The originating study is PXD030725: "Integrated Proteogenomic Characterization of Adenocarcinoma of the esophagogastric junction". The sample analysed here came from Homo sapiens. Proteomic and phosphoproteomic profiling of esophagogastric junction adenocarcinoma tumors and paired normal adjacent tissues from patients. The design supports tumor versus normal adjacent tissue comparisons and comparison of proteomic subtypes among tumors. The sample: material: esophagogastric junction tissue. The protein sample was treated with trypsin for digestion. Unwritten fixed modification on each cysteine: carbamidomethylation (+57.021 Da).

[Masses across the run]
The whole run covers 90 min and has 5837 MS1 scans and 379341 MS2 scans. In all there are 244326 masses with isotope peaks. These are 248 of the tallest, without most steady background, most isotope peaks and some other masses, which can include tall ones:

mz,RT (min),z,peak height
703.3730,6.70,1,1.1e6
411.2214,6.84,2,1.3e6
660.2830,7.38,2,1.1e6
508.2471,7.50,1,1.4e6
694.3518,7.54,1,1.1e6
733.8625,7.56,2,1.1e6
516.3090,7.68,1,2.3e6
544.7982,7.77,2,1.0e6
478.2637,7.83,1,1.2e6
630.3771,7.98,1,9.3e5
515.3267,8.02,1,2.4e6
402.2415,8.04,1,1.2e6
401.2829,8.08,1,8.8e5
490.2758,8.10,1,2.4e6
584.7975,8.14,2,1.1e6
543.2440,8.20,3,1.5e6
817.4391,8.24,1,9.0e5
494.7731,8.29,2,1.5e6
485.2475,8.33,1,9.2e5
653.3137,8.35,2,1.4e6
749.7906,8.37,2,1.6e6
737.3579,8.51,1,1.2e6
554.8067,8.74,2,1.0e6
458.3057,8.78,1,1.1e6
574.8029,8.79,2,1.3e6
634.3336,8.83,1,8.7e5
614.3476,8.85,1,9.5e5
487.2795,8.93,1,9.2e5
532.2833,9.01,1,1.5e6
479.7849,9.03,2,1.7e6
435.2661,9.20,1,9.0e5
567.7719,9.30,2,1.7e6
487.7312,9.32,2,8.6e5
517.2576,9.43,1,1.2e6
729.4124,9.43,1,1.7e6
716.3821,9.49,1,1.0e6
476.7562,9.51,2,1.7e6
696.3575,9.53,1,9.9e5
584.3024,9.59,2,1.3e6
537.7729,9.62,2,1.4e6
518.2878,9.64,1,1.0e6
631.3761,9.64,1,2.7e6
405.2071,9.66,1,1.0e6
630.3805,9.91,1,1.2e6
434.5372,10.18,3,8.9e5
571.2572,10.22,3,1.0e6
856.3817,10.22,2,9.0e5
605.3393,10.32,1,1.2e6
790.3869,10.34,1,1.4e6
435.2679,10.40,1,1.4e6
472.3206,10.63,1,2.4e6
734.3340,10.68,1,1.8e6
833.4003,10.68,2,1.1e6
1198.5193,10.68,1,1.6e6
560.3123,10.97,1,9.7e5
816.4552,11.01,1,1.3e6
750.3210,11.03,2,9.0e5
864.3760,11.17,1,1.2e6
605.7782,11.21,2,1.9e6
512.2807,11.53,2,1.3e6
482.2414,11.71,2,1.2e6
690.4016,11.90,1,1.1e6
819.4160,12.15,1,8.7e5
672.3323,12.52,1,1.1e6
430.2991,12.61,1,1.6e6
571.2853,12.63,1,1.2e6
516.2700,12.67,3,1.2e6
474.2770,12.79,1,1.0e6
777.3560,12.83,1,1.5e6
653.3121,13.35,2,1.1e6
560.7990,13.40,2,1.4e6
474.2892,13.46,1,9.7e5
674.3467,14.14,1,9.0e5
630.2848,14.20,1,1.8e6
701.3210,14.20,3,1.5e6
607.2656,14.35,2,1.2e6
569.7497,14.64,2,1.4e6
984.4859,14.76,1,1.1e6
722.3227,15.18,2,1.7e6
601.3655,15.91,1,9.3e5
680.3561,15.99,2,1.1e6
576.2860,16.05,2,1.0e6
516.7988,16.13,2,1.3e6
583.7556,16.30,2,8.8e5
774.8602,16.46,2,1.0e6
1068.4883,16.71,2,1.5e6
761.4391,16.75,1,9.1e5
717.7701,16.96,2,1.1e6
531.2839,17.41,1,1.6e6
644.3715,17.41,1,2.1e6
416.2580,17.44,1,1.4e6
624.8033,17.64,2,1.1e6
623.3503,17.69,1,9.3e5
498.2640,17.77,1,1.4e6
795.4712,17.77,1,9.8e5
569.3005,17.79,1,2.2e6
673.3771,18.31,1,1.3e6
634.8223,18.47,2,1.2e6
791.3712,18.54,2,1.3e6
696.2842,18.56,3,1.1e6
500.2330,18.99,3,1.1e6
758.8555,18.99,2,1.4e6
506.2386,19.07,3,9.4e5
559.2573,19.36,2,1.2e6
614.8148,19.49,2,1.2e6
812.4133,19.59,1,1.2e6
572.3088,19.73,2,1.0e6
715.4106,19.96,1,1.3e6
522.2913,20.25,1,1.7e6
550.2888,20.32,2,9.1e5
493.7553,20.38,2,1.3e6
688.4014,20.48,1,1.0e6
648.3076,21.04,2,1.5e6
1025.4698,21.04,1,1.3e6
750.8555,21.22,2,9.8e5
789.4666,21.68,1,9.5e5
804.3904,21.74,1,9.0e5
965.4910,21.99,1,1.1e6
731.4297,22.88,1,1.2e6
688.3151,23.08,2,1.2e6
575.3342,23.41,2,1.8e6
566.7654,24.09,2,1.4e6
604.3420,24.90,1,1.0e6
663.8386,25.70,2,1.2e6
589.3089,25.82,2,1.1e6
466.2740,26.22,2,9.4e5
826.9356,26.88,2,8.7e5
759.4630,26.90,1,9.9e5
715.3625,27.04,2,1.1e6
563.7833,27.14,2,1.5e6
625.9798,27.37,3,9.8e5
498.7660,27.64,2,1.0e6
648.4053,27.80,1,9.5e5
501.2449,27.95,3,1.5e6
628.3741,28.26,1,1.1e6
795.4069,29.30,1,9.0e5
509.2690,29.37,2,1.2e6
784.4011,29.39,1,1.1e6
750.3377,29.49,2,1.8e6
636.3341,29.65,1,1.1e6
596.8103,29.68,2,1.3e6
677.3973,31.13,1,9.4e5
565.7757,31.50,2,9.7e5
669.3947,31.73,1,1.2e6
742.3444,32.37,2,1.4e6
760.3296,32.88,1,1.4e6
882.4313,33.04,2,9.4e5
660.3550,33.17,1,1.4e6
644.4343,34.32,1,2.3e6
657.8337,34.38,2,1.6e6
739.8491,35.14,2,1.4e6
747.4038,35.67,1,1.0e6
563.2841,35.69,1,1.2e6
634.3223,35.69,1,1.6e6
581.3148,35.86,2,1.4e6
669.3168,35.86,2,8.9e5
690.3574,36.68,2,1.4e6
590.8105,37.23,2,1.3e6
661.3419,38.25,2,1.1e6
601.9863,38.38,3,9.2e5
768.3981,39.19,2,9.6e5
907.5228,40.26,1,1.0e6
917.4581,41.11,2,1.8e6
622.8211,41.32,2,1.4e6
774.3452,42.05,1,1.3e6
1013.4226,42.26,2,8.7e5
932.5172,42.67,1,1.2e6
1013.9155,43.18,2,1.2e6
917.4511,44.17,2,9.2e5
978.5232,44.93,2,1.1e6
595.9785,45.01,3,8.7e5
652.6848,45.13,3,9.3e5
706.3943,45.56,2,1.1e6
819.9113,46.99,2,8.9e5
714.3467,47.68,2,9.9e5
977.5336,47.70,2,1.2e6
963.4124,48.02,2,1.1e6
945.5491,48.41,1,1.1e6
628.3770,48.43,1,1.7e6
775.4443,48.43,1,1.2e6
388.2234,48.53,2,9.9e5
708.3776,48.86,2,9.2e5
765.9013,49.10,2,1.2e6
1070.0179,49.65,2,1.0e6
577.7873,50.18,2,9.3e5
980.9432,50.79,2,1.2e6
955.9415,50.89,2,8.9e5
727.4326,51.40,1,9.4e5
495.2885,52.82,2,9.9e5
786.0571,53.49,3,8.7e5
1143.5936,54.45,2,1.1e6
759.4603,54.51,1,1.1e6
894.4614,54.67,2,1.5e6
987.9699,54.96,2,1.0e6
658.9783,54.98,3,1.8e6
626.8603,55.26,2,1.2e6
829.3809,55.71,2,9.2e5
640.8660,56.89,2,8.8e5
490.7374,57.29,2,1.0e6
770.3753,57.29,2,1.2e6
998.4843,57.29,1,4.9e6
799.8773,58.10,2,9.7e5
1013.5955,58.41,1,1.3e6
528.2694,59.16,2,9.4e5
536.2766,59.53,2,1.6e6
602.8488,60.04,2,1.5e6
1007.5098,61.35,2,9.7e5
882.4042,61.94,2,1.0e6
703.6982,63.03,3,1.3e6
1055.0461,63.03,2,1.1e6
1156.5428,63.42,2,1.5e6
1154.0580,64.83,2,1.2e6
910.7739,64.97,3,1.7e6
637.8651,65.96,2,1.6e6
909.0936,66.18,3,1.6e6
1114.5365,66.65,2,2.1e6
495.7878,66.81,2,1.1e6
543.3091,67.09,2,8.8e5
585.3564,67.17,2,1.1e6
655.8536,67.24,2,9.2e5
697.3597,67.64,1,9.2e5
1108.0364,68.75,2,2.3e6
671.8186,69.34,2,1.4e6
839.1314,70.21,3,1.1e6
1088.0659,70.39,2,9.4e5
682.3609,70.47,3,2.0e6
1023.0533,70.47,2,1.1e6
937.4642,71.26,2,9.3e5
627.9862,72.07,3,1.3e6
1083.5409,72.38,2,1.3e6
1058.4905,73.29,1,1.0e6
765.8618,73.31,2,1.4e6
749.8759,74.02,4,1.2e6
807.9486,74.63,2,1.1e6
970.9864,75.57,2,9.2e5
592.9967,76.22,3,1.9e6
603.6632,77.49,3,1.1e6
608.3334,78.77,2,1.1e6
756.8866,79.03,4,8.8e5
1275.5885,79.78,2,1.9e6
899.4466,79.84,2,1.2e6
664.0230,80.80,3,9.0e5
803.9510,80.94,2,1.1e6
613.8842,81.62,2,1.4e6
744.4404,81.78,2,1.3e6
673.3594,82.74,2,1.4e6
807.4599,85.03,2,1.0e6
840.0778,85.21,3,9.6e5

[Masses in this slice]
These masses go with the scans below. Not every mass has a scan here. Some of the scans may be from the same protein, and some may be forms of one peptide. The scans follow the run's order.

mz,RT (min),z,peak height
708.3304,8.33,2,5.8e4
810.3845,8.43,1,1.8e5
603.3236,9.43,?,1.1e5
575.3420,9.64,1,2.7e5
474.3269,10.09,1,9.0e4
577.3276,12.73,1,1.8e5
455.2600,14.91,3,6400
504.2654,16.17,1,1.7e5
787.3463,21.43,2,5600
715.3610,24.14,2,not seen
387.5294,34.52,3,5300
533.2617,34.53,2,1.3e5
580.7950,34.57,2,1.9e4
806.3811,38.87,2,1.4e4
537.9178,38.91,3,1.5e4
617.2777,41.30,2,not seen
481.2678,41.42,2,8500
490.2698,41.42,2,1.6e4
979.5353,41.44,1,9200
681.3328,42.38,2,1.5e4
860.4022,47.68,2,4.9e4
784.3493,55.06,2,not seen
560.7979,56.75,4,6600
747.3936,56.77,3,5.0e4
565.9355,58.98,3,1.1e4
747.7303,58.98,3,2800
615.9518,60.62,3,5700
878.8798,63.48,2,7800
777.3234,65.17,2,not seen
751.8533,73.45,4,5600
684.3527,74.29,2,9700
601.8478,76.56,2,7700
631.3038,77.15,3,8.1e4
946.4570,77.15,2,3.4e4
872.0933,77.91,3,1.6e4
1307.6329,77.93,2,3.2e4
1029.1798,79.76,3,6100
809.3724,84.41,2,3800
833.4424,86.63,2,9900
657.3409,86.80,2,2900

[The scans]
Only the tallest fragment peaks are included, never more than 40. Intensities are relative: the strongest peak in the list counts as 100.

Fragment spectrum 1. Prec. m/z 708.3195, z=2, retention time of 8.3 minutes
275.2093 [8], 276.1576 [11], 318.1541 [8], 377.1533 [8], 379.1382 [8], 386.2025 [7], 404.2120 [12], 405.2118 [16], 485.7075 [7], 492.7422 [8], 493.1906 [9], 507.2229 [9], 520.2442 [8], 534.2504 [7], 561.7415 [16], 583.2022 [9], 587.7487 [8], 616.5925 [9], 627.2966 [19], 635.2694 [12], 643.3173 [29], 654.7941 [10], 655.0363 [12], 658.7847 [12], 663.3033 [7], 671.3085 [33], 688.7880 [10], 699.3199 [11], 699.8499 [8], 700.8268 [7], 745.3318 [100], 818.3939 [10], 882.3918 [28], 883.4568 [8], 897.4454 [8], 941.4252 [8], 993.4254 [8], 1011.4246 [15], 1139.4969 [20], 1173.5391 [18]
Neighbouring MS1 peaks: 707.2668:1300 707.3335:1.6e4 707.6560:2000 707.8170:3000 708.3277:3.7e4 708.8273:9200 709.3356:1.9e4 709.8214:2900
Peptide matches:
- YLQEHPEDQEK (high)
From: Dedicator of cytokinesis protein 5 (DOCK5, Q9H7D0)
Fragment matches: y(2) at 276.16, y(3) at 404.21, y(6) at 745.33, y(7) at 882.39, y(8) at 1011.42, y(9) at 1139.50, b(3) at 405.21, b(4) at 534.25, b(5) at 671.31, b(10)(2+) at 635.27, y(3)-18 at 386.20, y(8)-18 at 993.43, b(9)-18(2+) at 561.74, a(5) at 643.32, parent-18(2+) at 699.32

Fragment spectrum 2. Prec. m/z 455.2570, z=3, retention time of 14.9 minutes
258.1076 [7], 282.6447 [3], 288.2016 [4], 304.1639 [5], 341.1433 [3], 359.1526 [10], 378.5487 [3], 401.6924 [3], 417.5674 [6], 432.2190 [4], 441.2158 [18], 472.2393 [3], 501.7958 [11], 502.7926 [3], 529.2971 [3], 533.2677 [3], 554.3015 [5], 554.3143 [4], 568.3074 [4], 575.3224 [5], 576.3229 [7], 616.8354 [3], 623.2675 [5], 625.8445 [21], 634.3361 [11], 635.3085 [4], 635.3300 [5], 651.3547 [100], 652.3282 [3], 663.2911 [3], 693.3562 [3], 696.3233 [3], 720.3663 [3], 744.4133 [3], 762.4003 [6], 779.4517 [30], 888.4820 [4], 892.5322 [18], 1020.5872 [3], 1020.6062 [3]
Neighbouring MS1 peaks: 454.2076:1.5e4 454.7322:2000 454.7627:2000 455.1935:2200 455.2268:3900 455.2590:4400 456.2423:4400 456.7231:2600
Peptide matches:
- LTEQLKPLHER (high)
From: Dedicator of cytokinesis protein 5 (DOCK5, Q9H7D0)
Fragment matches: y(2) at 304.16, y(3) at 441.22, y(4) at 554.30, y(5) at 651.35, y(6) at 779.45, y(7) at 892.53, y(8) at 1020.59, y(9)(2+) at 575.32, y(10)(2+) at 625.84, y(10)(3+) at 417.57, b(4) at 472.24, y(5)-17 at 634.34, y(8)-18(2+) at 501.80, y(10)-18(2+) at 616.84, internal EQ at 258.11, internal TEQ-18 at 341.14, internal TEQ at 359.15

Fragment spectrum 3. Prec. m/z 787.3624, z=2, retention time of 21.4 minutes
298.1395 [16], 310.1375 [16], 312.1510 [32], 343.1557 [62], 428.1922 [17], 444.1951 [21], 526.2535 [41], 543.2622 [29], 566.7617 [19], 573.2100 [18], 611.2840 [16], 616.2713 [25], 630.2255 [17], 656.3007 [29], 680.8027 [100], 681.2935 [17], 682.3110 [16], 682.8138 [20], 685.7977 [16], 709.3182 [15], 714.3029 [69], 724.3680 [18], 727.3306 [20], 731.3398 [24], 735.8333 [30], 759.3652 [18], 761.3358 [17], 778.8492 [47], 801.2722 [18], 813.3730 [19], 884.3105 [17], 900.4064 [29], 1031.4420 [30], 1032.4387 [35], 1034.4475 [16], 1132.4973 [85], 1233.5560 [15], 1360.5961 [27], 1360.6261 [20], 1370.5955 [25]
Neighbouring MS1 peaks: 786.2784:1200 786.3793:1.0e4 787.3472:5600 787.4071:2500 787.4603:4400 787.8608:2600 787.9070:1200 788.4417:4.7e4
Peptide matches:
- NVEVTMSVHDEEGK (high)
From: Dedicator of cytokinesis protein 5 (DOCK5, Q9H7D0)
Fragment matches: y(6) at 714.30, y(7) at 813.37, y(8) at 900.41, y(9) at 1031.44, y(10) at 1132.50, y(10)(2+) at 566.76, y(12) at 1360.60, y(12)(2+) at 680.80, b(3) at 343.16, b(7) at 761.34, b(12) at 1370.60, b(12)(2+) at 685.80, b(5)-17 at 526.25, b(6)-18 at 656.30, parent-17(2+) at 778.85, y(9) M+1 at 1032.44

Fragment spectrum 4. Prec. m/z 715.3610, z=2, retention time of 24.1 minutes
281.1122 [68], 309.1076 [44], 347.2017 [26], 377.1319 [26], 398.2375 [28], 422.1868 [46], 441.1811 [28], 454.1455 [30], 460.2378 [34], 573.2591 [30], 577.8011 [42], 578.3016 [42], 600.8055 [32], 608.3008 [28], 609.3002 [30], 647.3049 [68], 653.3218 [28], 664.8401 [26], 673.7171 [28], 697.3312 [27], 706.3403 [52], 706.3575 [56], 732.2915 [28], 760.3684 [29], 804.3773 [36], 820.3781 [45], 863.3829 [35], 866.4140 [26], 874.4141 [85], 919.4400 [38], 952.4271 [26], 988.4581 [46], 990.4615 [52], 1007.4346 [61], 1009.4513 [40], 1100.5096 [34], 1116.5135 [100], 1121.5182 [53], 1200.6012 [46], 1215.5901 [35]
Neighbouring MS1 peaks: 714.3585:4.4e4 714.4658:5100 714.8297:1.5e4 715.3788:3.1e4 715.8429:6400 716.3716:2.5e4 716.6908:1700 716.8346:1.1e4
Peptide matches:
- TLVQNNCLTRPN (high)
From: SWI/SNF complex subunit SMARCC1 (SMARCC1, Q92922)
Fragment matches: y(6) at 760.37, y(7) at 874.41, y(8) at 988.46, y(9) at 1116.51, y(10) at 1215.59, y(10)(2+) at 608.30, y(11)(2+) at 664.84, b(10) at 1200.60, b(10)(2+) at 600.81, b(6)-17 at 653.32, parent-18(2+) at 706.36

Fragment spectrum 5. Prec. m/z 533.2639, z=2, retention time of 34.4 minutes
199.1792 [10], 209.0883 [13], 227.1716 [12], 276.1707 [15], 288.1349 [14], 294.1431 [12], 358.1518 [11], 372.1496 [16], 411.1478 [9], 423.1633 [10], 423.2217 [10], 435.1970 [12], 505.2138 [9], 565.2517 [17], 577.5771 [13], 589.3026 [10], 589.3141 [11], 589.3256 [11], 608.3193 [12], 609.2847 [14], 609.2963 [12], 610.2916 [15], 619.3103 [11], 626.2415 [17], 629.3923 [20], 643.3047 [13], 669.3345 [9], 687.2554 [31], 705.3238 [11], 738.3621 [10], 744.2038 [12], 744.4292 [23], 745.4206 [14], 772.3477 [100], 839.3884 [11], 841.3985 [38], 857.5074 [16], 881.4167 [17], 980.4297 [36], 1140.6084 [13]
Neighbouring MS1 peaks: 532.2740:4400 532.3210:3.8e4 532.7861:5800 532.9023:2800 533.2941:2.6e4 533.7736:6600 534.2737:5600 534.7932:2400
Peptide matches:
- LT(-h2o)PYADEFK (fairly high)
From: Apolipoprotein A-IV (APOA4, P06727)
Fragment matches: y(3) at 423.22, y(5) at 609.28, b(6) at 643.30, b(7) at 772.35, b(3)-18 at 276.17

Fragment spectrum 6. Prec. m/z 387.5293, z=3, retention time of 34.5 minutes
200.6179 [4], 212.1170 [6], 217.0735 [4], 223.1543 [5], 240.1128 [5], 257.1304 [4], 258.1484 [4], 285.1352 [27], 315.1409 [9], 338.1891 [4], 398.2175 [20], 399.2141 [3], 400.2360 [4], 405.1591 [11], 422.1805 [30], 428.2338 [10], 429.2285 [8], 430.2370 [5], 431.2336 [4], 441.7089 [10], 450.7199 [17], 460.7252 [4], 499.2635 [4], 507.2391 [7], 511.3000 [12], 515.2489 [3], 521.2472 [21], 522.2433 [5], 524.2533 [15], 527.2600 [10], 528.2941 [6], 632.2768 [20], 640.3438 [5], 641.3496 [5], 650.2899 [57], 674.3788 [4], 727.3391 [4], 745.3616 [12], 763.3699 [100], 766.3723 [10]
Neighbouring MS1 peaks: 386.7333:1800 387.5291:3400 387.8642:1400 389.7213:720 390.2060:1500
Peptide matches:
- IFHLEVCSR (high)
From: Signal transducing adapter molecule 2 (STAM2, O75886) (or a close relative)
Fragment matches: y(3) at 422.18, y(4) at 521.25, y(5) at 650.29, y(6) at 763.37, y(7)(2+) at 450.72, y(8)(2+) at 524.25, b(3) at 398.22, b(4) at 511.30, b(5) at 640.34, y(5)-18 at 632.28, y(6)-18 at 745.36, y(8)-18(2+) at 515.25, internal FH at 285.14, internal FHLE at 527.26

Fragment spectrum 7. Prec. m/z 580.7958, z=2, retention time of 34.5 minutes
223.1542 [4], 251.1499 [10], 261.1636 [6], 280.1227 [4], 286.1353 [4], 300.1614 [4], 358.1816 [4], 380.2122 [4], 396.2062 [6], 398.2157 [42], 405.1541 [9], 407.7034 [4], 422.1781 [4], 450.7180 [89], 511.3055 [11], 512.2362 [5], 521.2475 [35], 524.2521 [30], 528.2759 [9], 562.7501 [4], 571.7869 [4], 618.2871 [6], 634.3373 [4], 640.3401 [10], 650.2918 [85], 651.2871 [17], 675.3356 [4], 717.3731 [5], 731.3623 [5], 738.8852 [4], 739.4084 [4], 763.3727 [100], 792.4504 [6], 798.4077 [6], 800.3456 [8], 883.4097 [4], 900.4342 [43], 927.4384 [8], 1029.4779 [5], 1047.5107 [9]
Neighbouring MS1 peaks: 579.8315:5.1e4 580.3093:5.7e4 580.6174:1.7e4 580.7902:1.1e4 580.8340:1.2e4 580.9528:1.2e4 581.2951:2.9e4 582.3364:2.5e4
Same neutral mass as scan 6, at another charge and at about the same time. Shared peaks include scan 6's b(4), b(5), y(3), y(4), y(5), y(6), y(7)(2+) and y(8)(2+).
Peptide matches:
- IFHLEVCSR (high)
From: Signal transducing adapter molecule 2 (STAM2, O75886) (or a close relative)
Fragment matches: y(3) at 422.18, y(4) at 521.25, y(5) at 650.29, y(6) at 763.37, y(7) at 900.43, y(7)(2+) at 450.72, y(8) at 1047.51, y(8)(2+) at 524.25, b(2) at 261.16, b(3) at 398.22, b(4) at 511.31, b(5) at 640.34, b(6) at 739.41, y(3)-17 at 405.15, y(7)-17 at 883.41, y(8)-18 at 1029.48, b(3)-18 at 380.21, parent-18(2+) at 571.79, internal HL-28 at 223.15, internal HL at 251.15

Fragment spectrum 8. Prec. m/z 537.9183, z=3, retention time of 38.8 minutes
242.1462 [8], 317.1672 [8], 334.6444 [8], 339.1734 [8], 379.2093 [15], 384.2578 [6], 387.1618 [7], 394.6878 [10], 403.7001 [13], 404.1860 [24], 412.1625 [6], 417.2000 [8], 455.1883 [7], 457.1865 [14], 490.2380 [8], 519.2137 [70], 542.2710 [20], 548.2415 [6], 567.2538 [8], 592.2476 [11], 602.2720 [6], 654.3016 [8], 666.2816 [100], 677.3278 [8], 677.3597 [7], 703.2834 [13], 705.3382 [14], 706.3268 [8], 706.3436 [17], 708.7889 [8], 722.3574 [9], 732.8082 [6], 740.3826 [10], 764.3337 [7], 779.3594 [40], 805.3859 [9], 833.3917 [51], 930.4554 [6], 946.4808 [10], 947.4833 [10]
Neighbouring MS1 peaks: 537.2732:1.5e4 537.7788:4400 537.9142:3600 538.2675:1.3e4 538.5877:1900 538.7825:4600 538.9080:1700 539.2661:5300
Peptide matches:
- IQHYYQLFDNDR (high)
From: Nuclear transport factor 2 (NUTF2, P61970)
Fragment matches: y(3) at 404.19, y(4) at 519.21, y(5) at 666.28, y(6) at 779.36, b(2) at 242.15, b(3) at 379.21, b(4) at 542.27, b(5) at 705.34, b(6) at 833.39, b(6)(2+) at 417.20, b(7) at 946.48, y(3)-17 at 387.16, internal YYQ at 455.19, internal QHYY at 592.25, b(7) M+1 at 947.48

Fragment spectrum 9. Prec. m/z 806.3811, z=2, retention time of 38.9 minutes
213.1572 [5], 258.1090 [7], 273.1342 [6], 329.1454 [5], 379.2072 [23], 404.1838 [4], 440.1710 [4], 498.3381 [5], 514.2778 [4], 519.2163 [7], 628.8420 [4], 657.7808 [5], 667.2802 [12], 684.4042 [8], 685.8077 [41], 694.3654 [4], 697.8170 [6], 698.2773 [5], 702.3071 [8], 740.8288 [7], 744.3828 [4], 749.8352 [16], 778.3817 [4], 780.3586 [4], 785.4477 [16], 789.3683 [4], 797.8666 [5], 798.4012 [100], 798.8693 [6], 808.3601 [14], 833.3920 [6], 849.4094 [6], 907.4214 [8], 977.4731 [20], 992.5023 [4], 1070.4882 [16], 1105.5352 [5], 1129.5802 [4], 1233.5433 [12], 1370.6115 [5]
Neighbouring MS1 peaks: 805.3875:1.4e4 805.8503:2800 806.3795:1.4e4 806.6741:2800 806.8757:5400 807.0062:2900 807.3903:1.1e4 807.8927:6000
The same neutral mass as scan 8, at another charge and at about the same time. Shared peaks include that scan's b(3), b(6), y(3) and y(4).
Peptide matches:
- IQHYYQLFDNDR (high)
From: Nuclear transport factor 2 (NUTF2, P61970)
Fragment matches: y(3) at 404.18, y(4) at 519.22, y(7) at 907.42, y(8) at 1070.49, y(9) at 1233.54, y(10) at 1370.61, y(10)(2+) at 685.81, y(11)(2+) at 749.84, b(3) at 379.21, b(6) at 833.39, y(11)-18(2+) at 740.83, parent-17(2+) at 797.87

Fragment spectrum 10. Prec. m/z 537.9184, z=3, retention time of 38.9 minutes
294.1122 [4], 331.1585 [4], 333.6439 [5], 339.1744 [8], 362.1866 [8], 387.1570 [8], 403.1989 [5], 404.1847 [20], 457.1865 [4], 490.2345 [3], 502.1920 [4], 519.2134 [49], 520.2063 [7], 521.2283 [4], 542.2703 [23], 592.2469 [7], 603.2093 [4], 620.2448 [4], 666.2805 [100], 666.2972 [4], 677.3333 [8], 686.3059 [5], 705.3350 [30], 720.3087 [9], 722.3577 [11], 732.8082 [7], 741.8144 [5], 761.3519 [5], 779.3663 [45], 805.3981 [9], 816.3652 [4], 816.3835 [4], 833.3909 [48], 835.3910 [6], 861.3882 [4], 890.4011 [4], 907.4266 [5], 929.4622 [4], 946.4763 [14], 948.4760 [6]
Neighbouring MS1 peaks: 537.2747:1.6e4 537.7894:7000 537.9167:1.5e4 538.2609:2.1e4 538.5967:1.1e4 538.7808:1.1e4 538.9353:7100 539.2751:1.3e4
The same precursor as scan 8 and at about the same time. The peaks in common include scan 8's b(4), b(5), b(6), b(7), y(3), y(4), y(5) and y(6).
Peptide matches:
- IQHYYQLFDNDR (high)
From: Nuclear transport factor 2 (NUTF2, P61970)
Fragment matches: y(3) at 404.18, y(4) at 519.21, y(5) at 666.28, y(5)(2+) at 333.64, y(6) at 779.37, y(7) at 907.43, b(4) at 542.27, b(5) at 705.34, b(6) at 833.39, b(7) at 946.48, y(3)-17 at 387.16, y(4)-17 at 502.19, y(6)-18 at 761.35, y(7)-17 at 890.40, b(6)-17 at 816.37, a(5) at 677.33, a(6) at 805.40, internal QHYY at 592.25

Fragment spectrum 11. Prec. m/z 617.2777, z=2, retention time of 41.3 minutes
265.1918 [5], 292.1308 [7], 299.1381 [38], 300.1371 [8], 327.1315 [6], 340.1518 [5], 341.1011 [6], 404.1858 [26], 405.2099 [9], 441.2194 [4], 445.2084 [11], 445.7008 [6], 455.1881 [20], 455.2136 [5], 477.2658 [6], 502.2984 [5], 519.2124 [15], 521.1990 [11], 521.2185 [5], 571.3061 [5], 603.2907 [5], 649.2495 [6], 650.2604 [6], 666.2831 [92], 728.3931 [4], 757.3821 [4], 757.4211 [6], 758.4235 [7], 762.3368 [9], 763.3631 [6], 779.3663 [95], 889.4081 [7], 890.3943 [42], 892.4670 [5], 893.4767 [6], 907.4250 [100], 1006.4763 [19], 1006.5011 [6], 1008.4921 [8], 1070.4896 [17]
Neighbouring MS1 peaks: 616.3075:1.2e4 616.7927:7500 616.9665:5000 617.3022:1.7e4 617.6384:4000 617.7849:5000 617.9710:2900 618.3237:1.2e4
Compared with scan 8, the neutral mass is about 378.19 Da lighter. Recurring here: scan 8's y(3), y(4), y(5) and y(6). Shifted by that mass: that scan's b(6) to 455.19 (b(3) here).
Peptide matches:
- YYQLFDNDR (high)
From: Nuclear transport factor 2 (NUTF2, P61970)
Fragment matches: y(3) at 404.19, y(4) at 519.21, y(5) at 666.28, y(6) at 779.37, y(7) at 907.43, y(8) at 1070.49, b(2) at 327.13, b(3) at 455.19, y(5)-17 at 649.25, y(6)-17 at 762.34, y(7)-18 at 889.41, y(7)-17 at 890.39, y(7)-18(2+) at 445.21, y(7)-17(2+) at 445.70, a(2) at 299.14, internal YQL at 405.21

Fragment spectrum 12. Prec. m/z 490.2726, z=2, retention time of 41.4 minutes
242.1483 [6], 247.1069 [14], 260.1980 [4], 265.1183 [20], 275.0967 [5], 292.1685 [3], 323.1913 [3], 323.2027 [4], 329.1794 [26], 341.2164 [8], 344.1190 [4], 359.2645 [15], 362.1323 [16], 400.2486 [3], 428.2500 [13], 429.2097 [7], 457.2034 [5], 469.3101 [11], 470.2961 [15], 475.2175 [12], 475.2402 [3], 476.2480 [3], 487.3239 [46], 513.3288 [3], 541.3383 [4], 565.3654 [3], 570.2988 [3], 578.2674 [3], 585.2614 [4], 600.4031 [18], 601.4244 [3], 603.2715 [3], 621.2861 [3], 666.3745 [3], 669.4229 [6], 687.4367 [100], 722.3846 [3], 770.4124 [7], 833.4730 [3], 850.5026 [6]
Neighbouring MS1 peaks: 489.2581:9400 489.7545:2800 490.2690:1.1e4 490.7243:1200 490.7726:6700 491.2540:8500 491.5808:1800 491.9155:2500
Peptide matches:
- EYSLQVLK (high)
From: Serine hydroxymethyltransferase, mitochondrial (SHMT2, P34897)
Fragment matches: y(2) at 260.20, y(3) at 359.26, y(4) at 487.32, y(5) at 600.40, y(6) at 687.44, y(7) at 850.50, b(5) at 621.29, y(4)-18 at 469.31, y(4)-17 at 470.30, y(6)-18 at 669.42, y(7)-17 at 833.47, b(3)-18 at 362.13, b(4)-18 at 475.22, b(5)-18 at 603.27, a(2) at 265.12, internal LQ at 242.15, internal SLQ at 329.18, internal LQV at 341.22, internal SLQV at 428.25

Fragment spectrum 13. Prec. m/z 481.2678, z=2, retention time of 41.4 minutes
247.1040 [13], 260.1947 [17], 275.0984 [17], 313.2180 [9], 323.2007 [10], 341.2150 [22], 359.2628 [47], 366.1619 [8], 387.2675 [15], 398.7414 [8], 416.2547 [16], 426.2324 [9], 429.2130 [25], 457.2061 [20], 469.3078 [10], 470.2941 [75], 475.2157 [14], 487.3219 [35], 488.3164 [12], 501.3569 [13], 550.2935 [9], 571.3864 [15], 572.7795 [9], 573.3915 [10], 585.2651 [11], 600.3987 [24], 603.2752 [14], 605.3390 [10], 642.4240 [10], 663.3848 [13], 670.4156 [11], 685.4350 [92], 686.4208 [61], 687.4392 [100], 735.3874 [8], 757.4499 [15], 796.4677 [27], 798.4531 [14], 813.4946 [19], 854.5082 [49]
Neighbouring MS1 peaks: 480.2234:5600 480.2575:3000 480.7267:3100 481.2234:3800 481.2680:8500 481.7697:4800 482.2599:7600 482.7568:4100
Relative to scan 12, the neutral mass is about 18.01 Da lighter. The peaks in common include that scan's y(2), y(3), y(4), y(5) and y(6). Moved by the same mass: that scan's b(5) to 603.28.
Peptide matches:
- (pyro)-EYSLQVLK (medium)
From: Serine hydroxymethyltransferase, mitochondrial (SHMT2, P34897), if the peptide is right
Fragment matches: y(2) at 260.19, y(3) at 359.26, y(4) at 487.32, y(5) at 600.40, y(6) at 687.44, b(2) at 275.10, b(4) at 475.22, b(5) at 603.28, y(4)-18 at 469.31, y(4)-17 at 470.29, y(6)-17 at 670.42, b(4)-18 at 457.21, b(5)-18 at 585.27, a(2) at 247.10, internal LQV at 341.22

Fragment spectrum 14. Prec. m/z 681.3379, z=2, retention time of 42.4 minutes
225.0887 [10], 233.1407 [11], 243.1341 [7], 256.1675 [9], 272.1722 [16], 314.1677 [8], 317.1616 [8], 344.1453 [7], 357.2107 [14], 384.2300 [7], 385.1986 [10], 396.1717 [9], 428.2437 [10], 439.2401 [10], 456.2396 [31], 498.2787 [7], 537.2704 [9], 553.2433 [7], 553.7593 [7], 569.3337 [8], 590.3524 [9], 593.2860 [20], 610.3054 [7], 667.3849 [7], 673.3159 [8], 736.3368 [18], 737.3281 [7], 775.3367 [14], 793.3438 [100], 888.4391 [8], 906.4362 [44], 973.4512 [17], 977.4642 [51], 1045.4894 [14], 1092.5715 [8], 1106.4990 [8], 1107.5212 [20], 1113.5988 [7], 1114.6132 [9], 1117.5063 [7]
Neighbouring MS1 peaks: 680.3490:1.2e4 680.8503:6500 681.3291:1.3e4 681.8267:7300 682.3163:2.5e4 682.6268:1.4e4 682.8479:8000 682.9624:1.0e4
Peptide matches:
- AALEALGSCLNN(deam)K (low)
- AALEALGSCLN(deam)NK (very low)
Same sequence; the site is what is uncertain.
From: Serine hydroxymethyltransferase, mitochondrial (SHMT2, P34897)
Fragment matches for the first candidate: y(6) at 736.34, y(7) at 793.34, y(8) at 906.44, y(9) at 977.46, y(10) at 1106.50, y(10)(2+) at 553.76, y(11)(2+) at 610.31, b(3) at 256.17, b(5) at 456.24, b(6) at 569.33, y(7)-18 at 775.34, y(8)-18 at 888.44, internal LE at 243.13

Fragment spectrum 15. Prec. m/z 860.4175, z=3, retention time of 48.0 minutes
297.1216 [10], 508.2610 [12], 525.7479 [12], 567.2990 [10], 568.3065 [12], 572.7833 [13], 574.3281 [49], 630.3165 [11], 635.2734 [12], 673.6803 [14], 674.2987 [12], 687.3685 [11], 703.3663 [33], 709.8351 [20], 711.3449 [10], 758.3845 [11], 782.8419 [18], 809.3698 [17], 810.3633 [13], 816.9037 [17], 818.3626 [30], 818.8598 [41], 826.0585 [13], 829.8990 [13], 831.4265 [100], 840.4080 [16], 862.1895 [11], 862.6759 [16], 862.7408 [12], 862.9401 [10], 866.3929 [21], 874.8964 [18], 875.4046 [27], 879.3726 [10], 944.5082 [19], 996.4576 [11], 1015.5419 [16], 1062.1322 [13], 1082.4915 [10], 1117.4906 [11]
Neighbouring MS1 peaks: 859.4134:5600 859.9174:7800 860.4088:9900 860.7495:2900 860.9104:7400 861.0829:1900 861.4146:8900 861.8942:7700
Peptide matches:
- FLRPDGTCTLCENALQEGTLQR (fairly high)
From: Perforin-1 (PRF1, P14222)
Fragment matches: y(5) at 574.33, y(6) at 703.37, y(7) at 831.43, y(8) at 944.51, y(9) at 1015.54, y(12)(2+) at 709.84, y(14)(2+) at 816.90, b(13)(2+) at 782.84, b(14)(2+) at 818.36, b(15)(2+) at 874.90, b(19)(2+) at 1082.49, b(15)-17(2+) at 866.39, b(14)(2+) M+1 at 818.86, b(15)(2+) M+1 at 875.40

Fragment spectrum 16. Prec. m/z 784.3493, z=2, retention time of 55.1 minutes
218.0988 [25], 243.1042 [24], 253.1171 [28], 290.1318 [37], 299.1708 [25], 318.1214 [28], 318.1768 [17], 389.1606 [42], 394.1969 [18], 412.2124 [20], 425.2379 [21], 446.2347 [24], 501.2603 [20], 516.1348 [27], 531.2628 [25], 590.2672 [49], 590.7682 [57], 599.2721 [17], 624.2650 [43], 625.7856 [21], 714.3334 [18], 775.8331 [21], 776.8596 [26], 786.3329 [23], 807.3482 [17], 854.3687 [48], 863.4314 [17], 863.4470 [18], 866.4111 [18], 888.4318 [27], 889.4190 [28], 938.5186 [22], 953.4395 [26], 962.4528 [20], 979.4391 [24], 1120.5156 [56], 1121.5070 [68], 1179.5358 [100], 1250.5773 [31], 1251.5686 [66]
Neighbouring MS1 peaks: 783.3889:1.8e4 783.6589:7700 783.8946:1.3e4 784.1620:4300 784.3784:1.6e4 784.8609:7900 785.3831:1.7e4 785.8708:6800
Peptide matches: not identified

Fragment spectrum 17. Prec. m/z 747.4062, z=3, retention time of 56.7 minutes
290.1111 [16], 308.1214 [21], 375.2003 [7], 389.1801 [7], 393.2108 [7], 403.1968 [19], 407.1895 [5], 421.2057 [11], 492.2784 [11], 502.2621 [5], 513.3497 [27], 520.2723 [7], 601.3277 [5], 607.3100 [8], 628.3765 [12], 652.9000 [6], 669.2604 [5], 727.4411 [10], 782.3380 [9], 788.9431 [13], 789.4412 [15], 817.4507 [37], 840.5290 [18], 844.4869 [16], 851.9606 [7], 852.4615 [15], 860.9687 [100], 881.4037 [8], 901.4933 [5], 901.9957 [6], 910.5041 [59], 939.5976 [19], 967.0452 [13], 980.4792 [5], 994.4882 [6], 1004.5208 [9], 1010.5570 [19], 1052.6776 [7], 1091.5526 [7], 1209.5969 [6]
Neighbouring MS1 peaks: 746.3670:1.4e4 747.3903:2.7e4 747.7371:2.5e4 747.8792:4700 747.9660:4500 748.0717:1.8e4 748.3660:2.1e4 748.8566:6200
Peptide matches:
- GYSLVSGGTDNHLVLVDLRPK (high)
From: Serine hydroxymethyltransferase, mitochondrial (SHMT2, P34897)
Fragment matches: y(4) at 513.35, y(5) at 628.38, y(6) at 727.44, y(7) at 840.53, y(8) at 939.60, y(9) at 1052.68, y(14)(2+) at 788.94, y(15)(2+) at 817.45, y(16)(2+) at 860.97, y(17)(2+) at 910.50, y(18)(2+) at 967.05, y(19)(2+) at 1010.56, b(3) at 308.12, b(4) at 421.21, b(5) at 520.27, b(6) at 607.31, y(16)-18(2+) at 851.96, y(16)-17(2+) at 852.46, y(17)-18(2+) at 901.49, y(17)-17(2+) at 902.00, b(3)-18 at 290.11, b(4)-18 at 403.20, b(5)-18 at 502.26, a(4) at 393.21, a(5) at 492.28, y(14)(2+) M+1 at 789.44

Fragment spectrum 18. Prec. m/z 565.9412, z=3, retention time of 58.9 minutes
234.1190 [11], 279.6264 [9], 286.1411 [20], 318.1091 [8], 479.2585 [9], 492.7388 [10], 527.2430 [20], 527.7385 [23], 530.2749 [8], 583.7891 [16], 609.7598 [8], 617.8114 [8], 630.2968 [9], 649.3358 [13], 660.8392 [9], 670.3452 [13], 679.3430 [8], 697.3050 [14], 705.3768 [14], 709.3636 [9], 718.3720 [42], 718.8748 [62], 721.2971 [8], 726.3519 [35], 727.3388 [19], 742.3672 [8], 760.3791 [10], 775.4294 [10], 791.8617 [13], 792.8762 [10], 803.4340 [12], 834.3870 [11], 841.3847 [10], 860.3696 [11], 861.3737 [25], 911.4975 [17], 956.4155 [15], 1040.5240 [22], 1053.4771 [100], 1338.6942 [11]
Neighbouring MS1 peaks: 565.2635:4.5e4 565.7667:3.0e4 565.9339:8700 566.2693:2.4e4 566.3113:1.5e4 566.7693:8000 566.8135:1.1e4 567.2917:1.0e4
Peptide matches:
- IMGLDLPDGGHLTHGY (high)
From: Serine hydroxymethyltransferase, mitochondrial (SHMT2, P34897)
Fragment matches: y(6) at 727.34, y(8) at 841.38, y(9) at 956.42, y(10) at 1053.48, y(10)(2+) at 527.24, y(11)(2+) at 583.79, y(14)(2+) at 726.35, y(15)(2+) at 791.86, b(13)(2+) at 660.84, internal GLD at 286.14

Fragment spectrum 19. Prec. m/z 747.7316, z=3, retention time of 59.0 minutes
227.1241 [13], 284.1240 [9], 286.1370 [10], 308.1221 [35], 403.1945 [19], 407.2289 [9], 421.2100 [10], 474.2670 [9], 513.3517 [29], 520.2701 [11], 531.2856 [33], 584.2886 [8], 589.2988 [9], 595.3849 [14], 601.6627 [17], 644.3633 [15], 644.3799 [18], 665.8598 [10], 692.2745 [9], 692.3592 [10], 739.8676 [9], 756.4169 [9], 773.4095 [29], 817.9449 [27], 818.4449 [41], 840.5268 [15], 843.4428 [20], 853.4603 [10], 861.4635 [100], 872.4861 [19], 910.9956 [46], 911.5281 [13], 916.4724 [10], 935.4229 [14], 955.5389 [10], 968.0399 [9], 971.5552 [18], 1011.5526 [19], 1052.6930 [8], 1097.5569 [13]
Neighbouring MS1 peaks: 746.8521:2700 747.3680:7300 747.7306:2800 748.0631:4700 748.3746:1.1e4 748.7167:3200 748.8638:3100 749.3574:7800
Compared with scan 17, the neutral mass is about 0.98 Da heavier. Recurring here: that scan's b(3), b(4), b(5), y(4), y(7) and y(9). Moved by the same mass, divided by the ion's charge: that scan's y(15)(2+) to 817.94, y(16)(2+) to 861.46, y(17)(2+) to 911.00.
Peptide matches:
- GYSLVSGGTDN(deam)HLVLVDLRPK (fairly high)
From: Serine hydroxymethyltransferase, mitochondrial (SHMT2, P34897)
Fragment matches: y(4) at 513.35, y(7) at 840.53, y(9) at 1052.69, y(10)(2+) at 595.38, y(15)(2+) at 817.94, y(16)(2+) at 861.46, y(17)(2+) at 911.00, b(3) at 308.12, b(4) at 421.21, b(5) at 520.27, y(11)-17(2+) at 644.38, b(4)-18 at 403.19, b(6)-18 at 589.30, y(15)(2+) M+1 at 818.44

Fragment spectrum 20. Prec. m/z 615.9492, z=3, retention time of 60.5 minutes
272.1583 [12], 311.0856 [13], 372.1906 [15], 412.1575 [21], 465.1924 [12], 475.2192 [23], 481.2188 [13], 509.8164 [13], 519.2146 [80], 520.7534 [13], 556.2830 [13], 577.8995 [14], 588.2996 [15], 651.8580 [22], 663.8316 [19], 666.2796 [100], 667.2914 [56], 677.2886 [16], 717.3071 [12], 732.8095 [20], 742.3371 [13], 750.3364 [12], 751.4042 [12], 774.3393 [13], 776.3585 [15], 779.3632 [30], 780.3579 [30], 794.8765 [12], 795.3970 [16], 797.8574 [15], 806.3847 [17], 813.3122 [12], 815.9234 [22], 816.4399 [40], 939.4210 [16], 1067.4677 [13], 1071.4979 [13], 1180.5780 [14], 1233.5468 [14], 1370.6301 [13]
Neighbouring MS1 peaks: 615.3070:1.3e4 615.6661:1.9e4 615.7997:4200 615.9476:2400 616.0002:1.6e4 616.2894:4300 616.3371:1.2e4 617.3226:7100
Relative to scan 9, this peptide measures about 234.08 Da heavier. The peaks in common include scan 9's y(4), y(9) and y(10). Shifted by that mass: scan 9's b(6) to 1067.47 (b(8) here).
Peptide matches:
- SFIQHYYQLFDNDR (high)
From: Nuclear transport factor 2 (NUTF2, P61970)
Fragment matches: y(4) at 519.21, y(5) at 666.28, y(6) at 779.36, y(9) at 1233.55, y(10) at 1370.63, y(12)(2+) at 806.38, b(6) at 776.36, b(7) at 939.42, b(8) at 1067.47, b(9) at 1180.58, y(10)-17(2+) at 677.29, y(12)-17(2+) at 797.86

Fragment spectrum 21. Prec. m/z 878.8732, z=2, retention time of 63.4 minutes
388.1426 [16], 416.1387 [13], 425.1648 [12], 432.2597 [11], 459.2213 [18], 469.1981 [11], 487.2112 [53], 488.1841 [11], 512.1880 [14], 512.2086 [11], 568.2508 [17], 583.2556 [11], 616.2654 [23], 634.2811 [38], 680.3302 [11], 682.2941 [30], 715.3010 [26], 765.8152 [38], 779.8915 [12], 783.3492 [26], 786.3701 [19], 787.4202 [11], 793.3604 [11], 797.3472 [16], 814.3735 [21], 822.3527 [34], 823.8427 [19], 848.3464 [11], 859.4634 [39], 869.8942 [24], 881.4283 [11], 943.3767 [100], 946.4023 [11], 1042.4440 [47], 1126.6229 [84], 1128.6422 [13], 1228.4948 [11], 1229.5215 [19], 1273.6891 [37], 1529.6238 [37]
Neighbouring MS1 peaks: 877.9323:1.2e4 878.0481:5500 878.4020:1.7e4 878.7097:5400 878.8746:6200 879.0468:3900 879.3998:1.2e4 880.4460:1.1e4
Peptide matches:
- NIN(deam)DAWVCTNDMFR (medium)
From: Nuclear transport factor 2 (NUTF2, P61970), if the peptide is right
Fragment matches: y(4) at 568.25, y(5) at 682.29, y(6) at 783.35, y(7) at 943.38, y(8) at 1042.44, y(12) at 1529.62, b(6) at 715.30, b(7) at 814.37, b(5)-17 at 512.21, b(7)-17 at 797.35

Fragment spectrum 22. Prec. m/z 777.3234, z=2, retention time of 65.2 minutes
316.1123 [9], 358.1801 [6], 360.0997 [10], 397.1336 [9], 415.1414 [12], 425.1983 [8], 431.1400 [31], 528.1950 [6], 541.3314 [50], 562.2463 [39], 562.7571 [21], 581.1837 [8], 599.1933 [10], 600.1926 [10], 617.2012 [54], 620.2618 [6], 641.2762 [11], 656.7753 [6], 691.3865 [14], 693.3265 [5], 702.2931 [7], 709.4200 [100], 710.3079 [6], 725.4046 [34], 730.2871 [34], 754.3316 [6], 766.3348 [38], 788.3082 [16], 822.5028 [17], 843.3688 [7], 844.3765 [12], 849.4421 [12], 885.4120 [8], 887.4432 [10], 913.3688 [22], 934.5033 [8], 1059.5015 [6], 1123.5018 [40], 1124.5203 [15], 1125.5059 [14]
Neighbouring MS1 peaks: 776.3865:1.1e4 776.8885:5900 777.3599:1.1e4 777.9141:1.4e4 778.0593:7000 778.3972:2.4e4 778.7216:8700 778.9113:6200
Peptide matches:
- ADEDPIM(ox)GFHQMF (high)
From: Nuclear transport factor 2 (NUTF2, P61970)
Fragment matches: y(4) at 562.25, y(6) at 766.33, y(7) at 913.37, y(9) at 1123.50, b(3) at 316.11, b(4) at 431.14, b(5) at 528.20, b(6) at 641.28, b(7) at 788.31, y(9)-64 at 1059.50, b(11)-18(2+) at 620.26, internal PIM(ox) at 358.18

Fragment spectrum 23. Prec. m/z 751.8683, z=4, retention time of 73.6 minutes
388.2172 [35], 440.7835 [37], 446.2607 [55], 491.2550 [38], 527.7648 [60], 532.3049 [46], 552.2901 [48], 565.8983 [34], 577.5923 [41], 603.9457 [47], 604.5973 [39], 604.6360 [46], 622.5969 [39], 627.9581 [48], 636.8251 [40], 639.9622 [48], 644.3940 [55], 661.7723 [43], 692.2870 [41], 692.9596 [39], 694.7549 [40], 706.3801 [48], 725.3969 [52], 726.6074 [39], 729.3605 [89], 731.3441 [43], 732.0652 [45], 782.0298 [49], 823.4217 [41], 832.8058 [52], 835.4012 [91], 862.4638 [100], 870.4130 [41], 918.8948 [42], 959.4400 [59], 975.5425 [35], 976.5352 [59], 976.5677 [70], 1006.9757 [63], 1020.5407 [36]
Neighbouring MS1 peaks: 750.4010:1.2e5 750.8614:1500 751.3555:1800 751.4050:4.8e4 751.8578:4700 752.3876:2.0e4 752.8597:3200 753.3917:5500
Peptide matches:
- IQHSITAQDHQPTPDSCIISMVVGQ(deam)LK (medium)
From: Nuclear transport factor 2 (NUTF2, P61970), if the peptide is right
Fragment matches: y(4) at 446.26, y(6) at 644.39, y(7)(2+) at 388.22, y(8) at 862.46, y(9) at 975.54, b(13)(2+) at 729.36, b(15)(2+) at 835.40, b(16)-17(2+) at 870.41, b(18)-17(2+) at 1006.98

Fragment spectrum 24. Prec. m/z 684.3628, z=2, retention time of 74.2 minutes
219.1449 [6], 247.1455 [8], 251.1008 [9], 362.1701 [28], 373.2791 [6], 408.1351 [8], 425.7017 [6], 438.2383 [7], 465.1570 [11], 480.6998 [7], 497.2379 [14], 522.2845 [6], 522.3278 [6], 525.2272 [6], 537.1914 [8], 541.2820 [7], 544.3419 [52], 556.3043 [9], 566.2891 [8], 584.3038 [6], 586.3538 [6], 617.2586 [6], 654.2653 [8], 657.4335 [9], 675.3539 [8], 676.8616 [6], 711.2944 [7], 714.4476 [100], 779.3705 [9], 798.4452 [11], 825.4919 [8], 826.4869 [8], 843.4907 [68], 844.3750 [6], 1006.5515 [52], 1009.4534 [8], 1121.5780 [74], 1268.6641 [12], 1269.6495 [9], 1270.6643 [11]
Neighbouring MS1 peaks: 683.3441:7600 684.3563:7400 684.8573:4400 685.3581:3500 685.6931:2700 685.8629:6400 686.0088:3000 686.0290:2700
Peptide matches:
- VFDYEGLGNLLK (high)
From: Dedicator of cytokinesis protein 5 (DOCK5, Q9H7D0)
Fragment matches: y(3) at 373.28, y(5) at 544.34, y(6) at 657.43, y(7) at 714.45, y(8) at 843.49, y(9) at 1006.55, y(10) at 1121.58, b(2) at 247.15, b(3) at 362.17, b(4) at 525.23, b(6) at 711.29, a(2) at 219.14, a(4) at 497.24, parent-18(2+) at 675.35, internal DYE at 408.14, internal DYEG at 465.16

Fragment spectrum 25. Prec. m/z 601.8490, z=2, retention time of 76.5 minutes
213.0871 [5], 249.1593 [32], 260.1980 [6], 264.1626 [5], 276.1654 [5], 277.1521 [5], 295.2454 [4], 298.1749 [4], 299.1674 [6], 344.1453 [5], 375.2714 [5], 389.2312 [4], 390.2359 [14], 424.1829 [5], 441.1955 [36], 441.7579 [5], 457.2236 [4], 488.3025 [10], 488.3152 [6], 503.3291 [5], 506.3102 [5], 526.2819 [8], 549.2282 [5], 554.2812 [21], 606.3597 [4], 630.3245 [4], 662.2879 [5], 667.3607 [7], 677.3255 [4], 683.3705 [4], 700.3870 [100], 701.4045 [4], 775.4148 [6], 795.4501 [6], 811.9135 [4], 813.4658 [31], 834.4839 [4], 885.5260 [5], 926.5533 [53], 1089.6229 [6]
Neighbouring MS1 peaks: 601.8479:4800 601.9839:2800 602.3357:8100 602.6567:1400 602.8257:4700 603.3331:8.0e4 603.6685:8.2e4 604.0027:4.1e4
Peptide matches:
- IYLIPDIDLK (high)
From: SWI/SNF complex subunit SMARCC1 (SMARCC1, Q92922)
Fragment matches: y(2) at 260.20, y(4) at 488.30, y(6) at 700.39, y(7) at 813.47, y(8) at 926.55, y(9) at 1089.62, b(2) at 277.15, b(3) at 390.24, b(4) at 503.33, y(6)-17 at 683.37, y(7)-18 at 795.45, a(2) at 249.16, internal PD at 213.09, internal DID at 344.15, internal PDID at 441.20, internal PDIDL at 554.28

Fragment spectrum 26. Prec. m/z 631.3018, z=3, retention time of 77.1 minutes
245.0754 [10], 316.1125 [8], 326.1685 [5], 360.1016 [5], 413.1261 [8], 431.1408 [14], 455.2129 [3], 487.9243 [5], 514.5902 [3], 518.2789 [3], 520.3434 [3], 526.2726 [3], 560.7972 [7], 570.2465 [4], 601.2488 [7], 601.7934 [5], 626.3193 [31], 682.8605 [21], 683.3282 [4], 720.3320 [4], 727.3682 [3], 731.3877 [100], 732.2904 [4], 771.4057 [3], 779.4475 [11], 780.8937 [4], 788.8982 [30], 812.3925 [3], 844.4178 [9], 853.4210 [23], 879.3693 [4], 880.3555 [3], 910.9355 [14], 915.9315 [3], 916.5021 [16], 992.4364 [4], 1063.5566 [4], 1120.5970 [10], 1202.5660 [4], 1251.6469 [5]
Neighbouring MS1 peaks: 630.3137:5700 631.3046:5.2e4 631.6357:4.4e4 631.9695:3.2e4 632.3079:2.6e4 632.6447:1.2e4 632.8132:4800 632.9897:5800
Against scan 22, this peptide measures about 338.25 Da heavier. Recurring here: that scan's b(3) and b(4). Moved by the same mass: that scan's y(7) to 1251.65 (y(10) here).
Peptide matches:
- ADEDPIMGFHQMFLLK (high)
From: Nuclear transport factor 2 (NUTF2, P61970)
Fragment matches: y(4) at 520.34, y(6) at 779.45, y(7) at 916.50, y(8) at 1063.56, y(9) at 1120.60, y(9)(2+) at 560.80, y(10) at 1251.65, y(10)(2+) at 626.32, y(11)(2+) at 682.86, y(12)(2+) at 731.39, y(13)(2+) at 788.90, y(13)(3+) at 526.27, y(14)(2+) at 853.42, y(15)(2+) at 910.94, b(3) at 316.11, b(4) at 431.14, y(14)-18(2+) at 844.42, b(4)-18 at 413.13, internal DE at 245.08, internal DPI at 326.17, internal DED at 360.10, internal EDPI at 455.21, internal PIMGFH at 683.33

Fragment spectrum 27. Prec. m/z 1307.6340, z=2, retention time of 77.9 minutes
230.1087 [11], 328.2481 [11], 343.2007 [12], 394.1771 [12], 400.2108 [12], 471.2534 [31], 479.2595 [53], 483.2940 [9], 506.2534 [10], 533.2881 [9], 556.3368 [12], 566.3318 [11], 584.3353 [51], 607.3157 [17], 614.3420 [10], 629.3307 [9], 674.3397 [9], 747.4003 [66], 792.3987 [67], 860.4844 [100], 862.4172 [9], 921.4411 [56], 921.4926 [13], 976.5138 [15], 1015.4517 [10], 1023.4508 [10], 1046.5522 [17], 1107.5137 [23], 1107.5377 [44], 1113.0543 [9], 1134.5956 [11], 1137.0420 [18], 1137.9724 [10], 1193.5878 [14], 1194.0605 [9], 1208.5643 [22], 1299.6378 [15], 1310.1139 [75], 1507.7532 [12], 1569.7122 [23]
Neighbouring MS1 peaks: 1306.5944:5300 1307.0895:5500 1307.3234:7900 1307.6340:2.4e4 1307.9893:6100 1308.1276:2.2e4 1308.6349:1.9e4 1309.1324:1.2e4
Peptide matches:
- TQLGAIYIDASCLTWEGQQFQGK (high)
From: Nuclear transport factor 2 (NUTF2, P61970)
Fragment matches: y(4) at 479.26, y(5) at 607.32, y(7) at 792.40, y(8) at 921.44, y(9) at 1107.51, y(10) at 1208.56, b(3) at 343.20, b(5) at 471.25, b(6) at 584.34, b(7) at 747.40, b(8) at 860.48, b(10) at 1046.55, b(14) at 1507.75, b(6)-18 at 566.33

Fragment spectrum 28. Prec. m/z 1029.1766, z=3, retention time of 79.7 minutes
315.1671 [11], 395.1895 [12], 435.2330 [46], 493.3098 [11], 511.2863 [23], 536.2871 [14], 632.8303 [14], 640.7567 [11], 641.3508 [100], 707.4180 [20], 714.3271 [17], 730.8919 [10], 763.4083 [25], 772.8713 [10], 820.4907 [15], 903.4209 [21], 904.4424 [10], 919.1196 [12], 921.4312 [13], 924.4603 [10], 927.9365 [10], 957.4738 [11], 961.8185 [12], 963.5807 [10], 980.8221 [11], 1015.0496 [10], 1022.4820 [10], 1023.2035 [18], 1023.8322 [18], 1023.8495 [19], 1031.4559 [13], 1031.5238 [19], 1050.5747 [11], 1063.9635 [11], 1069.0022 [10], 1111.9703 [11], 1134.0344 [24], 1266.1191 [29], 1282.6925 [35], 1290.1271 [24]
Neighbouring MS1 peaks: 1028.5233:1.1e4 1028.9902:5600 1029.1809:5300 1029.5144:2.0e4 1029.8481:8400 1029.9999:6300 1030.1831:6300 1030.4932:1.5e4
Peptide matches:
- NSLPVPVLETYNTCDTPPPLNNLTPYR (fairly high)
From: Actin-binding protein WASF2 (WASF2, Q9Y6W5)
Fragment matches: y(3) at 435.23, y(4) at 536.29, y(6) at 763.41, y(11)(2+) at 641.35, y(18)(2+) at 1069.00, y(24)(3+) at 924.46, b(3) at 315.17, b(5) at 511.29, b(8) at 820.49, b(10) at 1050.57, y(11)-17(2+) at 632.83, y(16)-18(2+) at 927.94, b(4)-17 at 395.19

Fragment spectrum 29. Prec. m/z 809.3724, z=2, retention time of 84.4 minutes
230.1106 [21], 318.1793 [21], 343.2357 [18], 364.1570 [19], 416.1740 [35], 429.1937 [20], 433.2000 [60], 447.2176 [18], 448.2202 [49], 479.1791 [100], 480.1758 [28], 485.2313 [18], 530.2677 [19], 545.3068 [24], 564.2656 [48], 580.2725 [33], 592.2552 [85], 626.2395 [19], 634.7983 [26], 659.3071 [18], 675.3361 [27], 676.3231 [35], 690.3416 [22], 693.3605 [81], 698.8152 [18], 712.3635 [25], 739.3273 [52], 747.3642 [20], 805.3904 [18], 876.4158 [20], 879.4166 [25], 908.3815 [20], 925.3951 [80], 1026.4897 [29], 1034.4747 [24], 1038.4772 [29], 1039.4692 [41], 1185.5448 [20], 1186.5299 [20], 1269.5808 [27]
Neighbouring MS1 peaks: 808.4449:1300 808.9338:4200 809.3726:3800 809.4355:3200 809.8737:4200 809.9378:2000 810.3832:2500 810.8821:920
Peptide matches:
- YAEDIFGELFTQAN (high)
From: Actin-binding protein WASF2 (WASF2, Q9Y6W5)
Fragment matches: y(4) at 433.20, y(5) at 580.27, y(6) at 693.36, y(8) at 879.42, y(9) at 1026.49, b(3) at 364.16, b(4) at 479.18, b(5) at 592.26, b(6) at 739.33, b(8) at 925.40, b(9) at 1038.48, b(10) at 1185.54, y(4)-17 at 416.17, y(6)-18 at 675.34, y(6)-17 at 676.32, a(5) at 564.27, internal IFG at 318.18, internal FTQA at 448.22

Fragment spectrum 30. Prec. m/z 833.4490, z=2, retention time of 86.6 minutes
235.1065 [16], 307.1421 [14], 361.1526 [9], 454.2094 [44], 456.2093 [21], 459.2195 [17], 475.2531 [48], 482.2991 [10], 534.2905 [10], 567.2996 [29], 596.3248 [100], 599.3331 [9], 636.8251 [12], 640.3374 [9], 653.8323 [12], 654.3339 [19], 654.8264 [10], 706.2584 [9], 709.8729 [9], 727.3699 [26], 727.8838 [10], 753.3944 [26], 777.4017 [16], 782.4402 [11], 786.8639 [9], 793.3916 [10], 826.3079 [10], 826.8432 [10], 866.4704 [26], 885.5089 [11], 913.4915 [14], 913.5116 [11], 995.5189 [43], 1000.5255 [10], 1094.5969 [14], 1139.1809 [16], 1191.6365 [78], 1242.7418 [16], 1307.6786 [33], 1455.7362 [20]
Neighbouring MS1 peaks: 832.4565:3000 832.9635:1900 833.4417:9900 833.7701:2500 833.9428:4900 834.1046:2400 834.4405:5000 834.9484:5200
Peptide matches:
- LVFDPVELSVLFCK (high)
From: Dedicator of cytokinesis protein 5 (DOCK5, Q9H7D0)
Fragment matches: y(2) at 307.14, y(3) at 454.21, y(4) at 567.30, y(6) at 753.39, y(7) at 866.47, y(8) at 995.52, y(9) at 1094.60, y(10) at 1191.64, y(10)(2+) at 596.32, y(11)(2+) at 653.83, y(12)(2+) at 727.37, b(4) at 475.25, b(8) at 913.51, b(9) at 1000.53, a(8) at 885.51, internal VFDP at 459.22, y(11)(2+) M+1 at 654.33

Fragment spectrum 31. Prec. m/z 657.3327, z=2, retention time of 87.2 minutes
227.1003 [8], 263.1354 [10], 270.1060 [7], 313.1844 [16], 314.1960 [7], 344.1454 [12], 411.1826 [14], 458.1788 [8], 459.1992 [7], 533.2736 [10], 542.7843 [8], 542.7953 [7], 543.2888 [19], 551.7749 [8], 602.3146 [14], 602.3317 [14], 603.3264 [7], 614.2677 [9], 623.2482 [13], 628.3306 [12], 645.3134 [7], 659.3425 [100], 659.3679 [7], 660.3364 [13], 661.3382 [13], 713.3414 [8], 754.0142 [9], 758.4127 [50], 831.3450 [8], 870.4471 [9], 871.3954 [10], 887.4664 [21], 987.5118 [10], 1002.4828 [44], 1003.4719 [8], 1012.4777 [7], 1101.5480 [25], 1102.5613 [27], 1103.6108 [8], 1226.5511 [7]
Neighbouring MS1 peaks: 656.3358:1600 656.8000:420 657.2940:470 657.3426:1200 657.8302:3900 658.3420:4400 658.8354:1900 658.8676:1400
Peptide matches: unassigned
Part of the spectrum fits: VNVDEVGGEALGR/2 at m/z 657.83, with b(3) at 313.18, y(7) at 659.34, b(7) at 713.34, y(8) at 758.41, y(10) at 1002.48, y(11) at 1101.55

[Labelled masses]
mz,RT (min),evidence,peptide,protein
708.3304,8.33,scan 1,YLQEHPEDQEK,DOCK5
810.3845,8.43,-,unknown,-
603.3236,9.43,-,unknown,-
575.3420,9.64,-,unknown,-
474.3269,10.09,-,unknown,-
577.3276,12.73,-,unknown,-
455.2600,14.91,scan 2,LTEQLKPLHER,DOCK5
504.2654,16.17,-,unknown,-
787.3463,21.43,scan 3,NVEVTMSVHDEEGK,DOCK5
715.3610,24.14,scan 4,TLVQNNCLTRPN,SMARCC1
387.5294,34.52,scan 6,IFHLEVCSR,STAM2 (or a close relative)
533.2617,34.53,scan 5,LT(-h2o)PYADEFK,APOA4
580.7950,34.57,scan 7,IFHLEVCSR,STAM2 (or a close relative)
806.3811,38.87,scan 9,IQHYYQLFDNDR,NUTF2
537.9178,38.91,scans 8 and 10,IQHYYQLFDNDR,NUTF2
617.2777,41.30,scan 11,YYQLFDNDR,NUTF2
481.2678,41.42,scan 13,(pyro)-EYSLQVLK (uncertain),"SHMT2, if the peptide is right"
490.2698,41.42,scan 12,EYSLQVLK,SHMT2
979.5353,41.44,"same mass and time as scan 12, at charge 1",EYSLQVLK,SHMT2
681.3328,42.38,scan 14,AALEALGSCLNN(deam)K (site uncertain),SHMT2
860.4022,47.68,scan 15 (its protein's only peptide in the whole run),FLRPDGTCTLCENALQEGTLQR,PRF1 (rests on one peptide)
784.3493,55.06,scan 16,unknown,-
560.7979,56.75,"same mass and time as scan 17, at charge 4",GYSLVSGGTDNHLVLVDLRPK,SHMT2
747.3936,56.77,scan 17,GYSLVSGGTDNHLVLVDLRPK,SHMT2
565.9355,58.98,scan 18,IMGLDLPDGGHLTHGY,SHMT2
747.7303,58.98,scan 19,GYSLVSGGTDN(deam)HLVLVDLRPK,SHMT2
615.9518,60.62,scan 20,SFIQHYYQLFDNDR,NUTF2
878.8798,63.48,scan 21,NIN(deam)DAWVCTNDMFR (uncertain),"NUTF2, if the peptide is right"
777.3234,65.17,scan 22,ADEDPIM(ox)GFHQMF,NUTF2
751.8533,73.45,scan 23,IQHSITAQDHQPTPDSCIISMVVGQ(deam)LK (uncertain),"NUTF2, if the peptide is right"
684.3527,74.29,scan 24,VFDYEGLGNLLK,DOCK5
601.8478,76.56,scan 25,IYLIPDIDLK,SMARCC1
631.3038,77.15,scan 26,ADEDPIMGFHQMFLLK,NUTF2
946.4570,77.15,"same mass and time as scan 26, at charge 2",ADEDPIMGFHQMFLLK,NUTF2
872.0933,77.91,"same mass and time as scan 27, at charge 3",TQLGAIYIDASCLTWEGQQFQGK,NUTF2
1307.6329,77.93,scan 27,TQLGAIYIDASCLTWEGQQFQGK,NUTF2
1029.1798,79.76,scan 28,NSLPVPVLETYNTCDTPPPLNNLTPYR,WASF2
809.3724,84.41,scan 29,YAEDIFGELFTQAN,WASF2
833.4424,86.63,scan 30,LVFDPVELSVLFCK,DOCK5
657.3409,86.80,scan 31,unknown,-

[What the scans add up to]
- Scans 1, 2, 3, 24 and 30: 5 peptides of Dedicator of cytokinesis protein 5 (DOCK5, Q9H7D0). These scans cover residues 465-478, 829-842, 1332-1343, 1575-1585 and 1611-1621 of its 1870 residues.
- Scans 4 and 25: 2 peptides of SWI/SNF complex subunit SMARCC1 (SMARCC1, Q92922). These scans cover residues 158-179 of its 1105 residues.
- Scans 8, 9, 10, 11, 20, 22, 26 and 27: 6 peptides of Nuclear transport factor 2 (NUTF2, P61970). These scans cover residues 13-49 and 91-106 of its 127 residues. Scans 21 and 23 may belong here too.
- Scans 12, 14, 17, 18 and 19: 4 peptides of Serine hydroxymethyltransferase, mitochondrial (SHMT2, P34897). These scans cover residues 83-95, 161-176, 349-356 and 369-389 of its 504 residues. Scan 13 may belong here too.
- Scans 28 and 29: 2 peptides of Actin-binding protein WASF2 (WASF2, Q9Y6W5). These scans cover residues 46-59 and 114-140 of its 498 residues.